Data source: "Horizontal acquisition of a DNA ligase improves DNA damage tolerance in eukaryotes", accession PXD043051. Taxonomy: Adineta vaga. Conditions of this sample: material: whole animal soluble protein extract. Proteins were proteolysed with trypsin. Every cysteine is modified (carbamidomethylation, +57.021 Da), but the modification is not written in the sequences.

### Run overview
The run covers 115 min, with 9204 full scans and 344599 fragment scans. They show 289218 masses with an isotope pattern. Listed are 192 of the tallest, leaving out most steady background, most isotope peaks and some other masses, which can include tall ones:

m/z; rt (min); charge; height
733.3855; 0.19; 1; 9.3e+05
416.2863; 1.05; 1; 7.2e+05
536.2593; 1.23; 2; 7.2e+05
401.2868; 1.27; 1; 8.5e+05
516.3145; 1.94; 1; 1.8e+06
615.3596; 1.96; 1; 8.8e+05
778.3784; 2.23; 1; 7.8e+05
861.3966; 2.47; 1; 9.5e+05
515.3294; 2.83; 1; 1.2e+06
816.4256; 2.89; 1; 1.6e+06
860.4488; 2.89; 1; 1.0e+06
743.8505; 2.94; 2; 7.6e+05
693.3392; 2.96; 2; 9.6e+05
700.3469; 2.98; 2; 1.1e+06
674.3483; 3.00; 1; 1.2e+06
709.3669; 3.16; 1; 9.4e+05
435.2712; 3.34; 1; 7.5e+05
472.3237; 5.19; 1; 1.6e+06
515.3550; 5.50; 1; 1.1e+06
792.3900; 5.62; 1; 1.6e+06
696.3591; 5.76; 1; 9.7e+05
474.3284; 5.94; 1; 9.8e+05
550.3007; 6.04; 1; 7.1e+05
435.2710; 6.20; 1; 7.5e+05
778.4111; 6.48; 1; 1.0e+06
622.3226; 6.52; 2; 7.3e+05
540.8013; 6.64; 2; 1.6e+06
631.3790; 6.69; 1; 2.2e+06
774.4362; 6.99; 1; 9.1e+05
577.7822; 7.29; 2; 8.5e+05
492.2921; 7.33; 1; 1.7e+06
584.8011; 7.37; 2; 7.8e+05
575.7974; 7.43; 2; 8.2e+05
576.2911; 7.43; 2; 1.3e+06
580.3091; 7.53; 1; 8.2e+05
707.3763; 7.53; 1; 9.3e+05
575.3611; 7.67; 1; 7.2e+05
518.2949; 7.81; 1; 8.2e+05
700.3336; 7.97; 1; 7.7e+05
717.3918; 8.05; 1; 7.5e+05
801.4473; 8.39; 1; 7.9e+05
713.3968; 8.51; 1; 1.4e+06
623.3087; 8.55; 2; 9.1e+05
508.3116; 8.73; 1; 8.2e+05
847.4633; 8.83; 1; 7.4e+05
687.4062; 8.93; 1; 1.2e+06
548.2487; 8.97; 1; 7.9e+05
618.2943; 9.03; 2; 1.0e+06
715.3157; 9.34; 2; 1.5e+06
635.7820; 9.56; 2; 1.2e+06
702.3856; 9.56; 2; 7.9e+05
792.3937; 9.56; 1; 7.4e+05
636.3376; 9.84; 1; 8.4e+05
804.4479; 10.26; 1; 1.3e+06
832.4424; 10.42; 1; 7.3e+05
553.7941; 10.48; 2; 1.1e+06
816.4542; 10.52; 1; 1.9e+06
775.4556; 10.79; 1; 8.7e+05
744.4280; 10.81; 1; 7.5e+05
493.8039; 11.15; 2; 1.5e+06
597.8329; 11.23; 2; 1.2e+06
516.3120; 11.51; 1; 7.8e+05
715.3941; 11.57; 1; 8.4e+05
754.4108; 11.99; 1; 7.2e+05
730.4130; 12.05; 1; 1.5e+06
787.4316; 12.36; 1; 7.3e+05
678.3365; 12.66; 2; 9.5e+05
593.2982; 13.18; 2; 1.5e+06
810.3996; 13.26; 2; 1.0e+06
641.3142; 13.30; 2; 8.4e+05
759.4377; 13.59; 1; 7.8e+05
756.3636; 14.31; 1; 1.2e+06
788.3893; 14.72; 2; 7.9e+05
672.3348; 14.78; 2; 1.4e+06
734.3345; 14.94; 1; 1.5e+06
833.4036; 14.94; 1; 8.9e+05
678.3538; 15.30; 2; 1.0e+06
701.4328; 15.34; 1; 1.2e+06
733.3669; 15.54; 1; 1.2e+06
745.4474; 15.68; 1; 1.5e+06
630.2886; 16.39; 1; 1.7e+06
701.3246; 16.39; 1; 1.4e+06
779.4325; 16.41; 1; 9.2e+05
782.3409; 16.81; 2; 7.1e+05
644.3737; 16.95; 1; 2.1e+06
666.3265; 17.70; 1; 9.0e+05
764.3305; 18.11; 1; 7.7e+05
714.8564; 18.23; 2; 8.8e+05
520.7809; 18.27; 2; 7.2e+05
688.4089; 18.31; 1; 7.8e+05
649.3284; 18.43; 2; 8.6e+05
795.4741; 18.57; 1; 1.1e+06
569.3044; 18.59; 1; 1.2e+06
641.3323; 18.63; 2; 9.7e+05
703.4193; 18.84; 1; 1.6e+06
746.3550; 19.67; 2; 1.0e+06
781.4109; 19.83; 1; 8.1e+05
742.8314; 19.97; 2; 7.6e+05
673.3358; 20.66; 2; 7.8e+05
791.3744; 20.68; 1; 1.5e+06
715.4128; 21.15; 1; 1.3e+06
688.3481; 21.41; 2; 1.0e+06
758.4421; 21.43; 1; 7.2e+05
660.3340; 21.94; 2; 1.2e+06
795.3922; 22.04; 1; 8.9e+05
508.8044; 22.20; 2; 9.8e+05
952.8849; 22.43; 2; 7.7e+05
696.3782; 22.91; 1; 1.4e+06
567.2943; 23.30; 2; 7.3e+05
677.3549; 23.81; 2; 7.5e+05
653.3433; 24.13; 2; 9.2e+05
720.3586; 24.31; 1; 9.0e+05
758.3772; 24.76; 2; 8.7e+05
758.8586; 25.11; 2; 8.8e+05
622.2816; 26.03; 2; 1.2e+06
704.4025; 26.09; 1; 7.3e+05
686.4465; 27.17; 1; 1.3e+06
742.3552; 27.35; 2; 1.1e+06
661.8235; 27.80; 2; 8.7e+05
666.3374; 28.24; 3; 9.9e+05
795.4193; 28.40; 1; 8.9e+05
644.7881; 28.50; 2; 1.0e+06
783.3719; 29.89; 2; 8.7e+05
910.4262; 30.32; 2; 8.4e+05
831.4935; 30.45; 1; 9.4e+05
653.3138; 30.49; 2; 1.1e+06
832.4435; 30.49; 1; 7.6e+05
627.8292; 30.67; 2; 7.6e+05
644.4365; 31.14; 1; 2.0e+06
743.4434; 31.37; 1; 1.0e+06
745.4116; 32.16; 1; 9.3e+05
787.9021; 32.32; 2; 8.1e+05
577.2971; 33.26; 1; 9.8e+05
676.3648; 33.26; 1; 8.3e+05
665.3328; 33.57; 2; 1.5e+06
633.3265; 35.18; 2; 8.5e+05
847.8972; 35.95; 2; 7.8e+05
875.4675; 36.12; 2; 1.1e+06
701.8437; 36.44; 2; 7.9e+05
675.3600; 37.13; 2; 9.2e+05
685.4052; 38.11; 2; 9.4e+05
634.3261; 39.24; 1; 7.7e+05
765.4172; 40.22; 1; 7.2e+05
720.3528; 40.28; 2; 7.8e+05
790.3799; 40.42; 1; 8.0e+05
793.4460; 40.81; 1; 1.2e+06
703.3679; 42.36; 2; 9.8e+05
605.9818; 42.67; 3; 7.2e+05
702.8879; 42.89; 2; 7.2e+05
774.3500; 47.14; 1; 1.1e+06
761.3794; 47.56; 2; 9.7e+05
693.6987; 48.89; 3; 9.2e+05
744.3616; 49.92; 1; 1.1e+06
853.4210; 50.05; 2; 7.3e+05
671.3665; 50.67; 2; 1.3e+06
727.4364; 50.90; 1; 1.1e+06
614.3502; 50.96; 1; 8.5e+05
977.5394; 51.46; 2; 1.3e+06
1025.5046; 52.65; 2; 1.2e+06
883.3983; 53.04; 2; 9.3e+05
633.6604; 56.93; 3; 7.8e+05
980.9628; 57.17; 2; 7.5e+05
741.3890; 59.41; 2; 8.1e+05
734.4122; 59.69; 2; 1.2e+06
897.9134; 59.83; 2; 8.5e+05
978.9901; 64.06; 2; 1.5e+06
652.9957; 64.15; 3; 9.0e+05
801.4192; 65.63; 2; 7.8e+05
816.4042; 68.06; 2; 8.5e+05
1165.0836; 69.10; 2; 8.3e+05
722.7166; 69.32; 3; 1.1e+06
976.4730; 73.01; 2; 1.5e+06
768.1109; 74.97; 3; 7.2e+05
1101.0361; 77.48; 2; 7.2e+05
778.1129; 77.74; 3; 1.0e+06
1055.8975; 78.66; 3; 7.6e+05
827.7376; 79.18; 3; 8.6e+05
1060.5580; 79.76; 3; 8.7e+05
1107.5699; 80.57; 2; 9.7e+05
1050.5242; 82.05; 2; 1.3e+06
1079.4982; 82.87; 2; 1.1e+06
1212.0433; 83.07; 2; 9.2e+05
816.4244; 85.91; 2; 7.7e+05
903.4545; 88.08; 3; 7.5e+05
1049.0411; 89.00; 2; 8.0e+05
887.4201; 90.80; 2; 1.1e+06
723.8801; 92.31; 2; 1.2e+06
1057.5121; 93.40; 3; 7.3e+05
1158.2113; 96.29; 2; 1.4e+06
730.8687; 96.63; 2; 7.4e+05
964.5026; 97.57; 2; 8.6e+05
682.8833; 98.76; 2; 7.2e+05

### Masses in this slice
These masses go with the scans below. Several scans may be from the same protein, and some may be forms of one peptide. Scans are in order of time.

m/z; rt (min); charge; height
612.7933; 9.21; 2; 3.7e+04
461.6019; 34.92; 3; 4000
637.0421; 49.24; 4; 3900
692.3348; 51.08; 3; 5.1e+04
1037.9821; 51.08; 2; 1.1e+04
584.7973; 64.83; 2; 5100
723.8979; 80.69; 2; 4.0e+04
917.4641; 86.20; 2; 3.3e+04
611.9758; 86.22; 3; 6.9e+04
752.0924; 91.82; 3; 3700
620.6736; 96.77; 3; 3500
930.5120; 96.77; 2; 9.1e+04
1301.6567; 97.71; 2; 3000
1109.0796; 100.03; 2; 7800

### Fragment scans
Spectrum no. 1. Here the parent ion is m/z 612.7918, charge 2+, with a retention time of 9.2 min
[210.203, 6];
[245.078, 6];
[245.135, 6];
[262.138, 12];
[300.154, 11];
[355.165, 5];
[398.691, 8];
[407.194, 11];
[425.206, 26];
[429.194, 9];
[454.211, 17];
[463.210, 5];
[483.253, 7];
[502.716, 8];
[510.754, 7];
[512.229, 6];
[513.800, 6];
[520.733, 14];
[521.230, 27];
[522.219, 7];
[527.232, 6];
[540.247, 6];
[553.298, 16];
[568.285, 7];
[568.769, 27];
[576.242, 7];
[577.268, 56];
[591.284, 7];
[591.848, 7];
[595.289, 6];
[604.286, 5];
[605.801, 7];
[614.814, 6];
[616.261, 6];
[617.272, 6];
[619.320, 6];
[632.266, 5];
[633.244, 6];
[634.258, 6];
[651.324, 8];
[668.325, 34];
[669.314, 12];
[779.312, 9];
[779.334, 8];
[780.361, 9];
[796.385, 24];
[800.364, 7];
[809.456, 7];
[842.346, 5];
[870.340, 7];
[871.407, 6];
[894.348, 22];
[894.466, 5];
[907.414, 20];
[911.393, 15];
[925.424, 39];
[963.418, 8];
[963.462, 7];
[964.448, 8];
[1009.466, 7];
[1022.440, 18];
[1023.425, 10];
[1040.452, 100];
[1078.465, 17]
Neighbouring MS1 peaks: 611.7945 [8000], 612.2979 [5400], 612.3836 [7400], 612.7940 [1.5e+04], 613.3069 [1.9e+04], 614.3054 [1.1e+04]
Rank 1: ALDEQDKYDK [99%]
From: PCI domain-containing protein (BJG266_LOCUS28024, A0A818VDR1, Adineta steineri)
Ion assignments:
262.138 → y2
425.206 → y3
553.298 → y4
668.325 → y5
796.385 → y6
398.691 → y6^2+
925.424 → y7
463.210 → y7^2+
1040.452 → y8
520.733 → y8^2+
577.268 → y9^2+
300.154 → b3
429.194 → b4
800.364 → b7
1078.465 → b9
407.194 → y3-H2O
907.414 → y7-H2O
454.211 → y7-H2O^2+
1022.440 → y8-H2O
1023.425 → y8-NH3
568.769 → y9-NH3^2+
604.286 → p-NH3^2+
245.078 → internal DE
522.219 → internal DKYD

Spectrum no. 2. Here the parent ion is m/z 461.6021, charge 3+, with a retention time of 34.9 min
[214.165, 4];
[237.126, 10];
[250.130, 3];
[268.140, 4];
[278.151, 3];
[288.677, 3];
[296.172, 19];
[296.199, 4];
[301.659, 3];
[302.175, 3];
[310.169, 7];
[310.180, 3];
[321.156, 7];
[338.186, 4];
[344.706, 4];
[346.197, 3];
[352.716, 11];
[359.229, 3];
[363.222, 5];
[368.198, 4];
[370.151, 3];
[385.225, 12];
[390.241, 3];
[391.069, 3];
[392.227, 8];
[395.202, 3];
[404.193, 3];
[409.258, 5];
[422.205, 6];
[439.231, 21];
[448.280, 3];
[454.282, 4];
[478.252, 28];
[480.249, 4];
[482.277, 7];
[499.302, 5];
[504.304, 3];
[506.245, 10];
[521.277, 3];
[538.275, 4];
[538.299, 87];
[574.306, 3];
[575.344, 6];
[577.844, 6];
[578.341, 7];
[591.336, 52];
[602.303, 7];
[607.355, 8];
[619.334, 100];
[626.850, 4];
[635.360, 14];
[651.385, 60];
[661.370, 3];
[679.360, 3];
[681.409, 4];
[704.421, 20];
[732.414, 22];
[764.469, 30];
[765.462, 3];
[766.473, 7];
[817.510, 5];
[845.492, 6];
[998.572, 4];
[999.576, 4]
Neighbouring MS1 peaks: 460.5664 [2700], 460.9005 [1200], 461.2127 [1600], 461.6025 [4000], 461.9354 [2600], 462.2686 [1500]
Rank 1: LDRPHLIVTYR [99%]
From: Uncharacterized protein (EDS130_LOCUS4510, A0A813SEK1, Adineta ricciae)
Ion assignments:
338.186 → y2
439.231 → y3
538.299 → y4
651.385 → y5
764.469 → y6
998.572 → y8
577.844 → y9^2+
635.360 → y10^2+
385.225 → b3
482.277 → b4
619.334 → b5
310.169 → b5^2+
732.414 → b6
845.492 → b7
321.156 → y2-NH3
422.205 → y3-NH3
521.277 → y4-NH3
626.850 → y10-NH3^2+
368.198 → b3-NH3
602.303 → b5-NH3
301.659 → b5-NH3^2+
454.282 → a4
591.336 → a5
704.421 → a6
817.510 → a7
504.304 → internal RPHL
506.245 → internal DRPH
578.341 → y9^2+ isotope
999.576 → y8 isotope

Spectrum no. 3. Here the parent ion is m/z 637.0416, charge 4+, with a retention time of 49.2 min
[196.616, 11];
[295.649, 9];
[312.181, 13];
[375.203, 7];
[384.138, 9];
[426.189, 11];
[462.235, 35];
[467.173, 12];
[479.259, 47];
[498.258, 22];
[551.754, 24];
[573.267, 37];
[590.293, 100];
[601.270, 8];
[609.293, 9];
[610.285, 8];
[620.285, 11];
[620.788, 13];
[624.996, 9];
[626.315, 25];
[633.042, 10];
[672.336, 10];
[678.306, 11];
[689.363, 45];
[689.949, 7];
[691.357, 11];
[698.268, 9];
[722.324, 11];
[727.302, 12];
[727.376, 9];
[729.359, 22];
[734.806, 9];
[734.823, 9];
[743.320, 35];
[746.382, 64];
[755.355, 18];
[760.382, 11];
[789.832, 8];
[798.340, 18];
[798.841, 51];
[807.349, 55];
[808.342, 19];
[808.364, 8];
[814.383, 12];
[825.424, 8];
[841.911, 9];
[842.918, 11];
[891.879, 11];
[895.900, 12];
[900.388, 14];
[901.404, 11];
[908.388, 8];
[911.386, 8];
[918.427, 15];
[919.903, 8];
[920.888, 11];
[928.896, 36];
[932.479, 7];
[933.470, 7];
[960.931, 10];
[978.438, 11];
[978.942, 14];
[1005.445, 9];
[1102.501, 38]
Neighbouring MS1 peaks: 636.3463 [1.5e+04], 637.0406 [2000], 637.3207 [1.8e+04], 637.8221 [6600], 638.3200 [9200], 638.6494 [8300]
Rank 1: KGEFQVGWQMDHPSYEQWHR [99%]
From: a variant or close relative of Uncharacterized protein (EDS130_LOCUS4510, A0A813SEK1, Adineta ricciae)
Ion assignments:
312.181 → y2
498.258 → y3
626.315 → y4
755.355 → y5
918.427 → y6
1005.445 → y7
1102.501 → y8
551.754 → y8^2+
620.285 → y9^2+
743.320 → y11^2+
807.349 → y12^2+
900.388 → y13^2+
928.896 → y14^2+
978.438 → y15^2+
462.235 → b4
590.293 → b5
295.649 → b5^2+
689.363 → b6
746.382 → b7
932.479 → b8
722.324 → b12^2+
814.383 → b14^2+
895.900 → b15^2+
609.293 → y4-NH3
901.404 → y6-NH3
734.806 → y11-NH3^2+
798.340 → y12-H2O^2+
798.841 → y12-NH3^2+
891.879 → y13-NH3^2+
919.903 → y14-H2O^2+
573.267 → b5-NH3
672.336 → b6-NH3
729.359 → b7-NH3
375.203 → internal FQV
620.788 → y9^2+ isotope
978.942 → y15^2+ isotope

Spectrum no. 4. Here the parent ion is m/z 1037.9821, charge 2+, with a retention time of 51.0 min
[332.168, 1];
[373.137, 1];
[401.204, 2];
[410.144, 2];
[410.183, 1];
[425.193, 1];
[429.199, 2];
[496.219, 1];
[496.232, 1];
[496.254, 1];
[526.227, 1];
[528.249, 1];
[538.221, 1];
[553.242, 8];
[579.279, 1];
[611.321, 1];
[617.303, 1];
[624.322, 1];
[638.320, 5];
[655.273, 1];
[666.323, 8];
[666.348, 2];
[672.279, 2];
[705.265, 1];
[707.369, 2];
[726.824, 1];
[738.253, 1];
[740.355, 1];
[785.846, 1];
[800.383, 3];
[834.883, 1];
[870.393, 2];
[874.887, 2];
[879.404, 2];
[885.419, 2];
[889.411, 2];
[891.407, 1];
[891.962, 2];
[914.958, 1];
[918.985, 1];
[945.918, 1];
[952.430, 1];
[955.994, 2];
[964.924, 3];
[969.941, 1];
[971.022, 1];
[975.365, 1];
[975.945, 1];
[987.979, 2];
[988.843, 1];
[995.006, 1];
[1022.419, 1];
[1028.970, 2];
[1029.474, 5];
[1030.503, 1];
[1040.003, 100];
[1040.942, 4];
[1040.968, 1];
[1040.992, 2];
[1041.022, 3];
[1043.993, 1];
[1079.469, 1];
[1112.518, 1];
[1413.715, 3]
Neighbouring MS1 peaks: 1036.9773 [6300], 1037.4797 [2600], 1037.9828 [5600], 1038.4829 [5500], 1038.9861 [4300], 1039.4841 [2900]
Against scan 1, this peptide measures about 850.38 Da heavier. Shared peaks include that scan's b4 and b7. Shifted by that mass, divided by the ion's charge: scan 1's y2 to 1112.518 (y9 here), y8^2+ to 945.918 (y15^2+ here).
Rank 1: ALDEQDKYDKEM[+15.9949]LSM[+15.9949]VK [90%]
From: PCI domain-containing protein (BJG266_LOCUS28024, A0A818VDR1, Adineta steineri)
Ion assignments:
740.355 → y6
1112.518 → y9
945.918 → y15^2+
429.199 → b4
672.279 → b6
800.383 → b7
964.924 → b16^2+
879.404 → y14-H2O^2+
1028.970 → p-H2O^2+
1029.474 → p-NH3^2+

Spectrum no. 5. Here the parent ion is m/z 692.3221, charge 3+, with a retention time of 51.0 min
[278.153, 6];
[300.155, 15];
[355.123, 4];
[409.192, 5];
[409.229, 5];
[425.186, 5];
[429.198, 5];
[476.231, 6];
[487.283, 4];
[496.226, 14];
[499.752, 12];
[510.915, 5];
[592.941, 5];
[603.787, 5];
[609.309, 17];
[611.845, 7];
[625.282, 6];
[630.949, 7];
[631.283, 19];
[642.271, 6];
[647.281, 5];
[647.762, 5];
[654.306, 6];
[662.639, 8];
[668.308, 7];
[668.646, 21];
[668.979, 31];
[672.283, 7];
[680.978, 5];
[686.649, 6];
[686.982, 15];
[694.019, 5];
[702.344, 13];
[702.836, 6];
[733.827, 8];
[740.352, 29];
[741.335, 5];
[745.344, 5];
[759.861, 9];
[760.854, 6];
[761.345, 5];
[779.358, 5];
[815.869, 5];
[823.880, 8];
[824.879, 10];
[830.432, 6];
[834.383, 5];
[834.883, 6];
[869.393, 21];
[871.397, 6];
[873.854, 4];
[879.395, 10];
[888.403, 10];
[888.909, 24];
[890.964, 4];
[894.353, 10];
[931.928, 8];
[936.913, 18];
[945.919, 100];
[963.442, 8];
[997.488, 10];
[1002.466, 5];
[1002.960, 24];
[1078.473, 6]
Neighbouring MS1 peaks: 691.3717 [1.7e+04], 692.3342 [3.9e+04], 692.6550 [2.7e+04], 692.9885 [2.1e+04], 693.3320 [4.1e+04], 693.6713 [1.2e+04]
The same neutral mass as scan 4, in a different charge state and at about the same time. Recurring here: that scan's b4, b6 and y15^2+.
Rank 1: ALDEQDKYDKEM[+15.9949]LSM[+15.9949]VK [90%]
From: PCI domain-containing protein (BJG266_LOCUS28024, A0A818VDR1, Adineta steineri)
Ion assignments:
869.393 → y7
997.488 → y8
702.344 → y11^2+
759.861 → y12^2+
823.880 → y13^2+
888.403 → y14^2+
945.919 → y15^2+
630.949 → y15^3+
1002.466 → y16^2+
668.646 → y16^3+
300.155 → b3
429.198 → b4
672.283 → b6
963.442 → b8
1078.473 → b9
603.787 → b10^2+
668.308 → b11^2+
879.395 → y14-H2O^2+
936.913 → y15-H2O^2+
686.649 → p-NH3^3+
668.979 → y16^3+ isotope

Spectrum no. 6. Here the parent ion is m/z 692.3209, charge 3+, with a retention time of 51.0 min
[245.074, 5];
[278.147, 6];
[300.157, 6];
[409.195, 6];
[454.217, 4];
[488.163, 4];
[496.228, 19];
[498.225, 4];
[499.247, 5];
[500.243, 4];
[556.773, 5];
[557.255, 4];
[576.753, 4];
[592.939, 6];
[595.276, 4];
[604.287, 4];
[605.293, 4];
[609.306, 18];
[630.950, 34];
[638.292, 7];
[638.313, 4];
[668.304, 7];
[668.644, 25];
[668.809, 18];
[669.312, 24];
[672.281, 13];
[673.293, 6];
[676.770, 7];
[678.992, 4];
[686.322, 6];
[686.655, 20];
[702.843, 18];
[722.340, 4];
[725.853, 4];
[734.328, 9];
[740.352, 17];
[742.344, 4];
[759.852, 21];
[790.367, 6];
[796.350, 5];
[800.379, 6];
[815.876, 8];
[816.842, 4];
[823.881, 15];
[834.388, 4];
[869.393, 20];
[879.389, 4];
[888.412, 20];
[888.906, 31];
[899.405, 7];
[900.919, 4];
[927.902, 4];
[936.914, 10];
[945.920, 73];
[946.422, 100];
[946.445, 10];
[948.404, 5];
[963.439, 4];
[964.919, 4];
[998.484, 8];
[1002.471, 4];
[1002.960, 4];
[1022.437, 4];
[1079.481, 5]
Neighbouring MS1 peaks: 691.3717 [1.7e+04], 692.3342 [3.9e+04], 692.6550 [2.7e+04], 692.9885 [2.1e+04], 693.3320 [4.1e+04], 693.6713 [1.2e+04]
Same precursor as scan 5 and at about the same time. Recurring here: scan 5's b11^2+, y12^2+, y13^2+, y14^2+, y15^2+, y15^3+, y16^2+ and y16^3+.
Rank 1: ALDEQDKYDKEM[+15.9949]LSM[+15.9949]VK [90%]
From: PCI domain-containing protein (BJG266_LOCUS28024, A0A818VDR1, Adineta steineri)
Ion assignments:
499.247 → y8^2+
556.773 → y9^2+
638.292 → y10^2+
759.852 → y12^2+
823.881 → y13^2+
888.412 → y14^2+
945.920 → y15^2+
630.950 → y15^3+
1002.471 → y16^2+
668.644 → y16^3+
300.157 → b3
557.255 → b5
672.281 → b6
800.379 → b7
963.439 → b8
668.304 → b11^2+
964.919 → b16^2+
936.914 → y15-H2O^2+
946.422 → b8-NH3
595.276 → b10-NH3^2+
686.322 → p-H2O^3+
686.655 → p-NH3^3+
245.074 → internal DE
488.163 → internal DEQD

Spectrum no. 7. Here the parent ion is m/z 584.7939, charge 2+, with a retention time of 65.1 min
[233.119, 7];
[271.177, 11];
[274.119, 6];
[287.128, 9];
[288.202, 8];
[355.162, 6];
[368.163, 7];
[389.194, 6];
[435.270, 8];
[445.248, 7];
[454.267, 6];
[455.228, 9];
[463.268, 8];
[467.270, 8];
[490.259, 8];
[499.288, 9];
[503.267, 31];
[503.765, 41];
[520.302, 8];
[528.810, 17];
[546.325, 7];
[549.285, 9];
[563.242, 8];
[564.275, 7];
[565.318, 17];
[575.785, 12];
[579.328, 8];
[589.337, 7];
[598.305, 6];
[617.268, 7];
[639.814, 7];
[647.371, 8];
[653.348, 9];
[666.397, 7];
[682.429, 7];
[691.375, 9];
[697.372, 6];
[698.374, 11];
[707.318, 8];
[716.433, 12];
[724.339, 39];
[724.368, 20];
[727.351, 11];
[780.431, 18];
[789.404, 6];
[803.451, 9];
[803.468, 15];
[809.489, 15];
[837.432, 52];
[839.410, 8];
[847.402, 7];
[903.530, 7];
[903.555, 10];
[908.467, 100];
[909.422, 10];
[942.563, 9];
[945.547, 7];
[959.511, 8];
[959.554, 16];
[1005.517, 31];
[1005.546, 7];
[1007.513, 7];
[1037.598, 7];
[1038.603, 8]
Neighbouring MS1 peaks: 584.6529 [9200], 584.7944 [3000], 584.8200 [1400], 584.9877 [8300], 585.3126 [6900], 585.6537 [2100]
Rank 1: YPALCEFLR [99%]
From: Uncharacterized protein (XAT740_LOCUS33730, A0A815KNI8, Adineta ricciae)
Ion assignments:
288.202 → y2
435.270 → y3
724.339 → y5
837.432 → y6
908.467 → y7
1005.517 → y8
503.267 → y8^2+
445.248 → b4
271.177 → y2-NH3
707.318 → y5-NH3
575.785 → p-H2O^2+

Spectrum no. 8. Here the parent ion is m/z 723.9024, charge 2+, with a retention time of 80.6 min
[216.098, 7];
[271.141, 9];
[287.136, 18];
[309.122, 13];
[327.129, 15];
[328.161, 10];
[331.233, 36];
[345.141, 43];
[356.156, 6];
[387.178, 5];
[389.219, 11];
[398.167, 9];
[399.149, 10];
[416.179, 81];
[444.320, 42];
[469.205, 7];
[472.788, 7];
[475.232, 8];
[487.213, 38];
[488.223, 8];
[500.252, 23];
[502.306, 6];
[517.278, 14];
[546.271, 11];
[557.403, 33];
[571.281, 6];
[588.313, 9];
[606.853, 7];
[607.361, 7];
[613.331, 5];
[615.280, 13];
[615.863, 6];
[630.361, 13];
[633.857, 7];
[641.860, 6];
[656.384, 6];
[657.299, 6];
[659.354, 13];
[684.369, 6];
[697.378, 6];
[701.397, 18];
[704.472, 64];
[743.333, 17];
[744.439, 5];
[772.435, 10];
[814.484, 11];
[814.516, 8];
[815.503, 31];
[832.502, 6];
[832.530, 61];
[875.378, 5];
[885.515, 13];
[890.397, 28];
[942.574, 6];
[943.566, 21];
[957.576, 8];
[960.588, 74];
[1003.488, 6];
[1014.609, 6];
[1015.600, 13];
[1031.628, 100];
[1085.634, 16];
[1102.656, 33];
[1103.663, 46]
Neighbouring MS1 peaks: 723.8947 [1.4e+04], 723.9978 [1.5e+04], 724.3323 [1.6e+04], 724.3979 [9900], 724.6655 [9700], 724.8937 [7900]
Rank 1: [+42.0106]-SSQAAQQFLLLAK [99%]
From: PCI domain-containing protein (BJG266_LOCUS28024, A0A818VDR1, Adineta steineri)
Ion assignments:
331.233 → y3
444.320 → y4
557.403 → y5
704.472 → y6
832.530 → y7
960.588 → y8
1031.628 → y9
1102.656 → y10
615.863 → y11^2+
345.141 → b3
416.179 → b4
487.213 → b5
615.280 → b6
743.333 → b7
890.397 → b8
1003.488 → b9
815.503 → y7-NH3
943.566 → y8-NH3
1014.609 → y9-NH3
1085.634 → y10-NH3
327.129 → b3-H2O
398.167 → b4-H2O
399.149 → b4-NH3
469.205 → b5-H2O
216.098 → internal SQ
271.141 → internal QAA
287.136 → internal SQA
328.161 → internal AQQ
389.219 → internal QFL
475.232 → internal AQQF
502.306 → internal QFLL
517.278 → internal QQFL

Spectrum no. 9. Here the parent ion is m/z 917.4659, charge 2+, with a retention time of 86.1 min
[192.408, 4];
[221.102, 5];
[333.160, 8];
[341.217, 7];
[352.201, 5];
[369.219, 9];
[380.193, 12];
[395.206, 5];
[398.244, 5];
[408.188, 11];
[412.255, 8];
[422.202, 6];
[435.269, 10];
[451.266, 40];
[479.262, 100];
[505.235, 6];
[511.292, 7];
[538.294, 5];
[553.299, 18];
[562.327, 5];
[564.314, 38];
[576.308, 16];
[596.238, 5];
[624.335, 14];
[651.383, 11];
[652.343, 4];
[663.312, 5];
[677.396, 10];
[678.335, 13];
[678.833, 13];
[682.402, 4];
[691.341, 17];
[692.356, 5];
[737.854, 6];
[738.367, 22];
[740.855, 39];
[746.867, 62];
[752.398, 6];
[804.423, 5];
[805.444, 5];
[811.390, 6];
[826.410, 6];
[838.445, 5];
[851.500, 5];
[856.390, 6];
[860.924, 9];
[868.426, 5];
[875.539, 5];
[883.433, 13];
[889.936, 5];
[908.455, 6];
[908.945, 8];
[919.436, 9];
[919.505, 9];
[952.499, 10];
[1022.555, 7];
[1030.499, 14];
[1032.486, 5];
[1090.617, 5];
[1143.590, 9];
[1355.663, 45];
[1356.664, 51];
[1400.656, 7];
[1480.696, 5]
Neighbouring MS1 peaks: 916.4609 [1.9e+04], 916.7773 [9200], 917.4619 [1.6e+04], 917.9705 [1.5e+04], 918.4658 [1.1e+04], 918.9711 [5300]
Rank 1: VLEHPDIFGFDEFLR [99%]
From: PCI domain-containing protein (BJG266_LOCUS28024, A0A818VDR1, Adineta steineri)
Ion assignments:
435.269 → y3
564.314 → y4
826.410 → y6
883.433 → y7
1030.499 → y8
1143.590 → y9
1355.663 → y11
678.335 → y11^2+
746.867 → y12^2+
811.390 → y13^2+
479.262 → b4
576.308 → b5
691.341 → b6
804.423 → b7
737.854 → y12-H2O^2+
451.266 → a4
908.455 → p-H2O^2+
908.945 → p-NH3^2+
380.193 → internal LEH
678.833 → y11^2+ isotope
1356.664 → y11 isotope

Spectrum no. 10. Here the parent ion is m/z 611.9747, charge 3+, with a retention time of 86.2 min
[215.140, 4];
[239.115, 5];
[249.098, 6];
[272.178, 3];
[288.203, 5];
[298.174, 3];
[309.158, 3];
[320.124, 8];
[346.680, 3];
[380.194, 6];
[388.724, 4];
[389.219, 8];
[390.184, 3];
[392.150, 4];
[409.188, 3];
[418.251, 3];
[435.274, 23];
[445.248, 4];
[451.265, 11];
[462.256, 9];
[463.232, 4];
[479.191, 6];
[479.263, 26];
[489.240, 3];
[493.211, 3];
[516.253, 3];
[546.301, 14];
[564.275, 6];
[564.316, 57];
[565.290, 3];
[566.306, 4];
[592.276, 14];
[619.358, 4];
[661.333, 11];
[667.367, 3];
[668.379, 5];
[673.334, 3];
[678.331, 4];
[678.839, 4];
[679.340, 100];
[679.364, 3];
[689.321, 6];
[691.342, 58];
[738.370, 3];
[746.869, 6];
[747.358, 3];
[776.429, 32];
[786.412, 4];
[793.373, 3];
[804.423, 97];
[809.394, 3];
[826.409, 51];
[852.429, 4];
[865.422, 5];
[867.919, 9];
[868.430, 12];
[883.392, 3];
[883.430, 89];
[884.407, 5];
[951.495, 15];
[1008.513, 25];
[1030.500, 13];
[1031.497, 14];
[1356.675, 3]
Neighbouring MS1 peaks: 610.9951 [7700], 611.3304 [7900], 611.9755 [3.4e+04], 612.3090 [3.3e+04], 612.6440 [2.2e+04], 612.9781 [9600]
The same neutral mass as scan 9, in a different charge state and at about the same time. Shared peaks include scan 9's b7, y3, y4, y6, y7, y8, y11^2+ and y12^2+.
Rank 1: VLEHPDIFGFDEFLR [99%]
From: PCI domain-containing protein (BJG266_LOCUS28024, A0A818VDR1, Adineta steineri)
Ion assignments:
288.203 → y2
435.274 → y3
564.316 → y4
679.340 → y5
826.409 → y6
883.430 → y7
1030.500 → y8
678.331 → y11^2+
746.869 → y12^2+
867.919 → y14^2+
479.263 → b4
691.342 → b6
804.423 → b7
951.495 → b8
1008.513 → b9
418.251 → y3-NH3
546.301 → y4-H2O
661.333 → y5-H2O
809.394 → y6-NH3
865.422 → y7-H2O
673.334 → b6-H2O
786.412 → b7-H2O
451.265 → a4
776.429 → a7
320.124 → internal GFD
380.194 → internal LEH
463.232 → internal HPDI
479.191 → internal EHPD
1031.497 → y8 isotope

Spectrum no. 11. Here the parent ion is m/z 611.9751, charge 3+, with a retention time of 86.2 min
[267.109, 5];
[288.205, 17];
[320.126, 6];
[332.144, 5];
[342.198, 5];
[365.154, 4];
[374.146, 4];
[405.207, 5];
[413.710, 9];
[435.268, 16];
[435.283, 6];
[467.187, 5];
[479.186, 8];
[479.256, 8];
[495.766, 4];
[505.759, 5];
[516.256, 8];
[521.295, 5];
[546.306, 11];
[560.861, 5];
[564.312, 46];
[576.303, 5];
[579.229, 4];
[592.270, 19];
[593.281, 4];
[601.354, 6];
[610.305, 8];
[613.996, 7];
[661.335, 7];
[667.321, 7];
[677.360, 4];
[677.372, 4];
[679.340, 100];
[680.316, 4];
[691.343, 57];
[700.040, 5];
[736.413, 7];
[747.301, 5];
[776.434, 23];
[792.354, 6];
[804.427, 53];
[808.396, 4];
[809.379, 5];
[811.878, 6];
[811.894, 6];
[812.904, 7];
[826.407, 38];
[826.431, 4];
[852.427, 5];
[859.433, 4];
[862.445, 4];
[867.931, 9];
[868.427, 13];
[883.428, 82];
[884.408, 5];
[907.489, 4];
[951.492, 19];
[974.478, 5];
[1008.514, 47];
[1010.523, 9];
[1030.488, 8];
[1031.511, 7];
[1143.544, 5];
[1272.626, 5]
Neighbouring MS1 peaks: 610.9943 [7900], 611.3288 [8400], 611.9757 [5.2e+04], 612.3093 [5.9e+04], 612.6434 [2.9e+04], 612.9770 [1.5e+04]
Same precursor as scan 10 and at about the same time. Recurring here: that scan's y2, y3, y4, y5, y6, y7, y8 and y14^2+.
Rank 1: VLEHPDIFGFDEFLR [99%]
From: PCI domain-containing protein (BJG266_LOCUS28024, A0A818VDR1, Adineta steineri)
Ion assignments:
288.205 → y2
435.268 → y3
564.312 → y4
679.340 → y5
826.407 → y6
413.710 → y6^2+
883.428 → y7
1030.488 → y8
867.931 → y14^2+
342.198 → b3
479.256 → b4
576.303 → b5
691.343 → b6
804.427 → b7
951.492 → b8
1008.514 → b9
546.306 → y4-H2O
661.335 → y5-H2O
808.396 → y6-H2O
809.379 → y6-NH3
776.434 → a7
267.109 → internal EH
320.126 → internal GFD
479.186 → internal EHPD
868.427 → y14^2+ isotope

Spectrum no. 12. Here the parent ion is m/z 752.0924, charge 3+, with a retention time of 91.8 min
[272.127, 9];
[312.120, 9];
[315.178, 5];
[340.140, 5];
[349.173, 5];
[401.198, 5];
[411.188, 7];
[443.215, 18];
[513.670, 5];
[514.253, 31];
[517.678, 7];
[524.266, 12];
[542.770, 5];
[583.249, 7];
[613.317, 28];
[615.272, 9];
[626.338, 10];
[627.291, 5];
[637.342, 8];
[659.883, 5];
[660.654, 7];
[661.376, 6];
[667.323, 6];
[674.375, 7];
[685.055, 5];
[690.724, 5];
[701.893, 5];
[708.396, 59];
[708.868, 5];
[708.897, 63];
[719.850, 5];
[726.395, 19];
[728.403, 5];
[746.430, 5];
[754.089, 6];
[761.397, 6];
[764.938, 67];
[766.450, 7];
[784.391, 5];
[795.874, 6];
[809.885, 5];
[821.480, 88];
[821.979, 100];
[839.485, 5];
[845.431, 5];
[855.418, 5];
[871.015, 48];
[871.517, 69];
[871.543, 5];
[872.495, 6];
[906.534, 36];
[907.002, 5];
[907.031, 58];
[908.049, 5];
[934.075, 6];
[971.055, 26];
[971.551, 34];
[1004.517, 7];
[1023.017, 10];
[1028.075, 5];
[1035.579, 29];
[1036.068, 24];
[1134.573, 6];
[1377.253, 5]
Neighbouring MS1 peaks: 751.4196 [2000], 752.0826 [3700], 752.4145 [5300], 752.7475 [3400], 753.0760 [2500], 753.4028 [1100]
Rank 1: ALEEAVILPVLRPEMFTGLR [90%]
From: microtubule-severing ATPase (XAT740_LOCUS32851, A0A815J7M5, Adineta ricciae)
Ion assignments:
708.396 → y12^2+
764.938 → y13^2+
821.480 → y14^2+
871.015 → y15^2+
906.534 → y16^2+
971.055 → y17^2+
1035.579 → y18^2+
690.724 → y18^3+
443.215 → b4
514.253 → b5
613.317 → b6
839.485 → b8
708.897 → y12^2+ isotope
821.979 → y14^2+ isotope
871.517 → y15^2+ isotope
907.031 → y16^2+ isotope
971.551 → y17^2+ isotope

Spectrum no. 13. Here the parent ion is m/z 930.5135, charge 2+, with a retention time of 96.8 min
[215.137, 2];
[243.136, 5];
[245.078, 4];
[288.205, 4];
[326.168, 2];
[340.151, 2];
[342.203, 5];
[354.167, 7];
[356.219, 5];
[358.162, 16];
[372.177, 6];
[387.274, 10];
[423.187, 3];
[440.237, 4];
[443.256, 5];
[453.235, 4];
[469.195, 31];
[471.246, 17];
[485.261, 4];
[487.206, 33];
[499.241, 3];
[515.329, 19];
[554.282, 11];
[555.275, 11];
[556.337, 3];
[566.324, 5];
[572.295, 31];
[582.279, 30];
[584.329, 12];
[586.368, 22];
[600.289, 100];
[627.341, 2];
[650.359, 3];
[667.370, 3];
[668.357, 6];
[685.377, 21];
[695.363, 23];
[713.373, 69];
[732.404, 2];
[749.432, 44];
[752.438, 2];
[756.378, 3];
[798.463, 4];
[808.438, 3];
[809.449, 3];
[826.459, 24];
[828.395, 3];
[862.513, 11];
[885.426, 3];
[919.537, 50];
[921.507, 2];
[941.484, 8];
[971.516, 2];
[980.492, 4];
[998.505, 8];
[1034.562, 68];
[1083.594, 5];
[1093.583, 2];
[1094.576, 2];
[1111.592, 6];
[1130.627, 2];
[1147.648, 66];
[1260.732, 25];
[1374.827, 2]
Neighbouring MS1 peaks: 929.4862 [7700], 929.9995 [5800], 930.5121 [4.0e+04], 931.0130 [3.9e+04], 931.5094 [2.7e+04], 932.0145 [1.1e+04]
Rank 1: ELEDLIIDGIYAQVIR [99%]
From: PCI domain-containing protein (BJG266_LOCUS28024, A0A818VDR1, Adineta steineri)
Ion assignments:
288.205 → y2
387.274 → y3
515.329 → y4
586.368 → y5
749.432 → y6
862.513 → y7
919.537 → y8
1034.562 → y9
1147.648 → y10
1260.732 → y11
809.449 → y14^2+
243.136 → b2
372.177 → b3
487.206 → b4
600.289 → b5
713.373 → b6
826.459 → b7
941.484 → b8
998.505 → b9
1111.592 → b10
732.404 → y6-NH3
1130.627 → y10-NH3
354.167 → b3-H2O
469.195 → b4-H2O
582.279 → b5-H2O
695.363 → b6-H2O
808.438 → b7-H2O
980.492 → b9-H2O
1093.583 → b10-H2O
215.137 → a2
572.295 → a5
685.377 → a6
798.463 → a7
1083.594 → a10
921.507 → p-H2O^2+
245.078 → internal ED
340.151 → internal LED-H2O
342.203 → internal DLI
358.162 → internal LED
471.246 → internal LEDL

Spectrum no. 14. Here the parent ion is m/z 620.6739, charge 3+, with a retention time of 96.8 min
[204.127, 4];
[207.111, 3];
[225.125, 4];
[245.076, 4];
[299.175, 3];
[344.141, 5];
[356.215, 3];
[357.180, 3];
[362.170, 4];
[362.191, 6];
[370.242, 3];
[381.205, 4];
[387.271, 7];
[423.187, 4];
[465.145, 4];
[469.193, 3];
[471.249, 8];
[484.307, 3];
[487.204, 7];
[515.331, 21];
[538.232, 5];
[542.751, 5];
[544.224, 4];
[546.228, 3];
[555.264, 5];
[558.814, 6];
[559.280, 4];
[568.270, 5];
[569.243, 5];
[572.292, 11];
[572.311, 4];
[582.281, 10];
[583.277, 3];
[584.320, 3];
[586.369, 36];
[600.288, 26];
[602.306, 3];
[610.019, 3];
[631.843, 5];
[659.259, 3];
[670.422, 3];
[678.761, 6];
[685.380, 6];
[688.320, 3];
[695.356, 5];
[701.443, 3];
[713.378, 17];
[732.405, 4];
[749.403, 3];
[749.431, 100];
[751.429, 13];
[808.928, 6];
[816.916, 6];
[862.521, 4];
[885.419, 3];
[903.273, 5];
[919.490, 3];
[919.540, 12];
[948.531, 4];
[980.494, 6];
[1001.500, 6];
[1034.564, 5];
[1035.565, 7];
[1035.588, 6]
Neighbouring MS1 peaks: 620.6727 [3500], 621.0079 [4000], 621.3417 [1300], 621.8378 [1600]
The same neutral mass as scan 13, in a different charge state and at about the same time. The peaks in common include scan 13's b6, y3, y4, y5, y6, y7, y8 and y9.
Rank 1: ELEDLIIDGIYAQVIR [99%]
From: PCI domain-containing protein (BJG266_LOCUS28024, A0A818VDR1, Adineta steineri)
Ion assignments:
387.271 → y3
515.331 → y4
586.369 → y5
749.431 → y6
862.521 → y7
919.540 → y8
1034.564 → y9
487.204 → b4
600.288 → b5
713.378 → b6
370.242 → y3-NH3
732.405 → y6-NH3
225.125 → b2-H2O
469.193 → b4-H2O
582.281 → b5-H2O
695.356 → b6-H2O
980.494 → b9-H2O
572.292 → a5
685.380 → a6
245.076 → internal ED
471.249 → internal LEDL

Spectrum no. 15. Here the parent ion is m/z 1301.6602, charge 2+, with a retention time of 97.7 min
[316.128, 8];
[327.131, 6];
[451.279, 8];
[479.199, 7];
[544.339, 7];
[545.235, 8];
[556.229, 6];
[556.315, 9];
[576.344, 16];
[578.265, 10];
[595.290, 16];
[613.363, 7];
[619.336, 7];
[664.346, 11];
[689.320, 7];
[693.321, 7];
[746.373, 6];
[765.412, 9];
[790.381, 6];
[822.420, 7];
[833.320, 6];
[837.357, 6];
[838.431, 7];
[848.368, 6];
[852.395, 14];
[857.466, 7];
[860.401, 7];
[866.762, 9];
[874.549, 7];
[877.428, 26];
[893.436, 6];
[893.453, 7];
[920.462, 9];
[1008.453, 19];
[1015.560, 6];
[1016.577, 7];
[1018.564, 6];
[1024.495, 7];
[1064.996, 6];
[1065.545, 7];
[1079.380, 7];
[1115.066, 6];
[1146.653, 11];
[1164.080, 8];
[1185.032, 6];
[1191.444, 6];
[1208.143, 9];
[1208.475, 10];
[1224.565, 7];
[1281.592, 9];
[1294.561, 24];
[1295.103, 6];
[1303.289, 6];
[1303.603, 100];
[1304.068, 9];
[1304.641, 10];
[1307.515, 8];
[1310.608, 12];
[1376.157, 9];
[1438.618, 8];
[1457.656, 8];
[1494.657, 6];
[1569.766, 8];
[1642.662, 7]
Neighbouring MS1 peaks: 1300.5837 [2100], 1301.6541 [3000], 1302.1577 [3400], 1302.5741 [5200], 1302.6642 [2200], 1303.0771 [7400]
Rank 1: LYSIVDQTLLFSQIEQEDFWK [90%]
From: RH1 domain-containing protein (JYZ213_LOCUS35019, A0A815H879, Adineta steineri)
Ion assignments:
595.290 → y4
852.395 → y6
1569.766 → y12
576.344 → b5
1146.653 → b10
578.265 → y4-NH3
1015.560 → b9-H2O

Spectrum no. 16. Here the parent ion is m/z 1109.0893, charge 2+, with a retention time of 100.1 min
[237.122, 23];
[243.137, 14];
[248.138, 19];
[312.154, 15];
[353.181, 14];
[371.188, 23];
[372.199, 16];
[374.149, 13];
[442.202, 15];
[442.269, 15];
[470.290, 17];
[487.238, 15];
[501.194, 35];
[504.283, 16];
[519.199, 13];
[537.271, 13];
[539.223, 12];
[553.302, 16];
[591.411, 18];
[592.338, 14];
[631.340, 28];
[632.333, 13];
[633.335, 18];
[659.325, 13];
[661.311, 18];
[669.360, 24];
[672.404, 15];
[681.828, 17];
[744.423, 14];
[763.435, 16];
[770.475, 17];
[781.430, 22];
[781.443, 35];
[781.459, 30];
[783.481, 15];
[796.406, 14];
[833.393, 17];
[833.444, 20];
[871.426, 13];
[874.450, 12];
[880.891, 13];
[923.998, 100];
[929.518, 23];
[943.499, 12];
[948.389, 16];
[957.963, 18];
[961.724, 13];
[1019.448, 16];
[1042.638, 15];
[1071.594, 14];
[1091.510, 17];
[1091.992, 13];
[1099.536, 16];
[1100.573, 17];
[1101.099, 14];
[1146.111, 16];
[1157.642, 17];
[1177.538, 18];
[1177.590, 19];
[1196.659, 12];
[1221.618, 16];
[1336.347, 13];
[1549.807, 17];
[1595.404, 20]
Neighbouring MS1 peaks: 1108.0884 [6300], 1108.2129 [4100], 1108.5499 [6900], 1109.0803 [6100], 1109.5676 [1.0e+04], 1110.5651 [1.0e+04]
Rank 1: ELQPSIIFIDEVDSLLTER [90%]
From: microtubule-severing ATPase (XAT740_LOCUS32851, A0A815J7M5, Adineta ricciae)
Ion assignments:
833.444 → y7
1549.807 → y13
923.998 → y16^2+
243.137 → b2
371.188 → b3
781.443 → b7
353.181 → b3-H2O
537.271 → b5-H2O
763.435 → b7-H2O
1100.573 → p-NH3^2+

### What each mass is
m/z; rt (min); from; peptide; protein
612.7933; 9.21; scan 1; ALDEQDKYDK; PCI domain-containing protein (A0A818VDR1)
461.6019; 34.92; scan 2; LDRPHLIVTYR; Uncharacterized protein (A0A813SEK1)
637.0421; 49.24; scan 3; KGEFQVGWQMDHPSYEQWHR; a variant or close relative of Uncharacterized protein (A0A813SEK1)
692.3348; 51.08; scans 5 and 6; ALDEQDKYDKEM[+15.9949]LSM[+15.9949]VK; PCI domain-containing protein (A0A818VDR1)
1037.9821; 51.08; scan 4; ALDEQDKYDKEM[+15.9949]LSM[+15.9949]VK; PCI domain-containing protein (A0A818VDR1)
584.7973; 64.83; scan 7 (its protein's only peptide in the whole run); YPALCEFLR; Uncharacterized protein (A0A815KNI8) (rests on one peptide)
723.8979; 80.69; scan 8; [+42.0106]-SSQAAQQFLLLAK; PCI domain-containing protein (A0A818VDR1)
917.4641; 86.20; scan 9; VLEHPDIFGFDEFLR; PCI domain-containing protein (A0A818VDR1)
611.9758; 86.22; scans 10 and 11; VLEHPDIFGFDEFLR; PCI domain-containing protein (A0A818VDR1)
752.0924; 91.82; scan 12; ALEEAVILPVLRPEMFTGLR; microtubule-severing ATPase (A0A815J7M5)
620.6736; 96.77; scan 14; ELEDLIIDGIYAQVIR; PCI domain-containing protein (A0A818VDR1)
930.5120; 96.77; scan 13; ELEDLIIDGIYAQVIR; PCI domain-containing protein (A0A818VDR1)
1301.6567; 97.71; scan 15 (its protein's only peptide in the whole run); LYSIVDQTLLFSQIEQEDFWK; RH1 domain-containing protein (A0A815H879) (rests on one peptide)
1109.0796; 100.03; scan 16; ELQPSIIFIDEVDSLLTER; microtubule-severing ATPase (A0A815J7M5)

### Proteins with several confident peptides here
- Scans 1, 4, 5, 6, 8, 9, 10, 11, 13 and 14: 5 peptides of PCI domain-containing protein (BJG266_LOCUS28024, A0A818VDR1, Adineta steineri). These scans cover residues 2-14, 28-42, 121-136 and 196-212 of its 268 residues.
- Scans 2 and 3: 2 peptides of Uncharacterized protein (EDS130_LOCUS4510, A0A813SEK1, Adineta ricciae) or of its close relatives.
- Scans 12 and 16: 2 peptides of microtubule-severing ATPase (XAT740_LOCUS32851, A0A815J7M5, Adineta ricciae). These scans cover residues 200-219 and 279-297 of its 463 residues.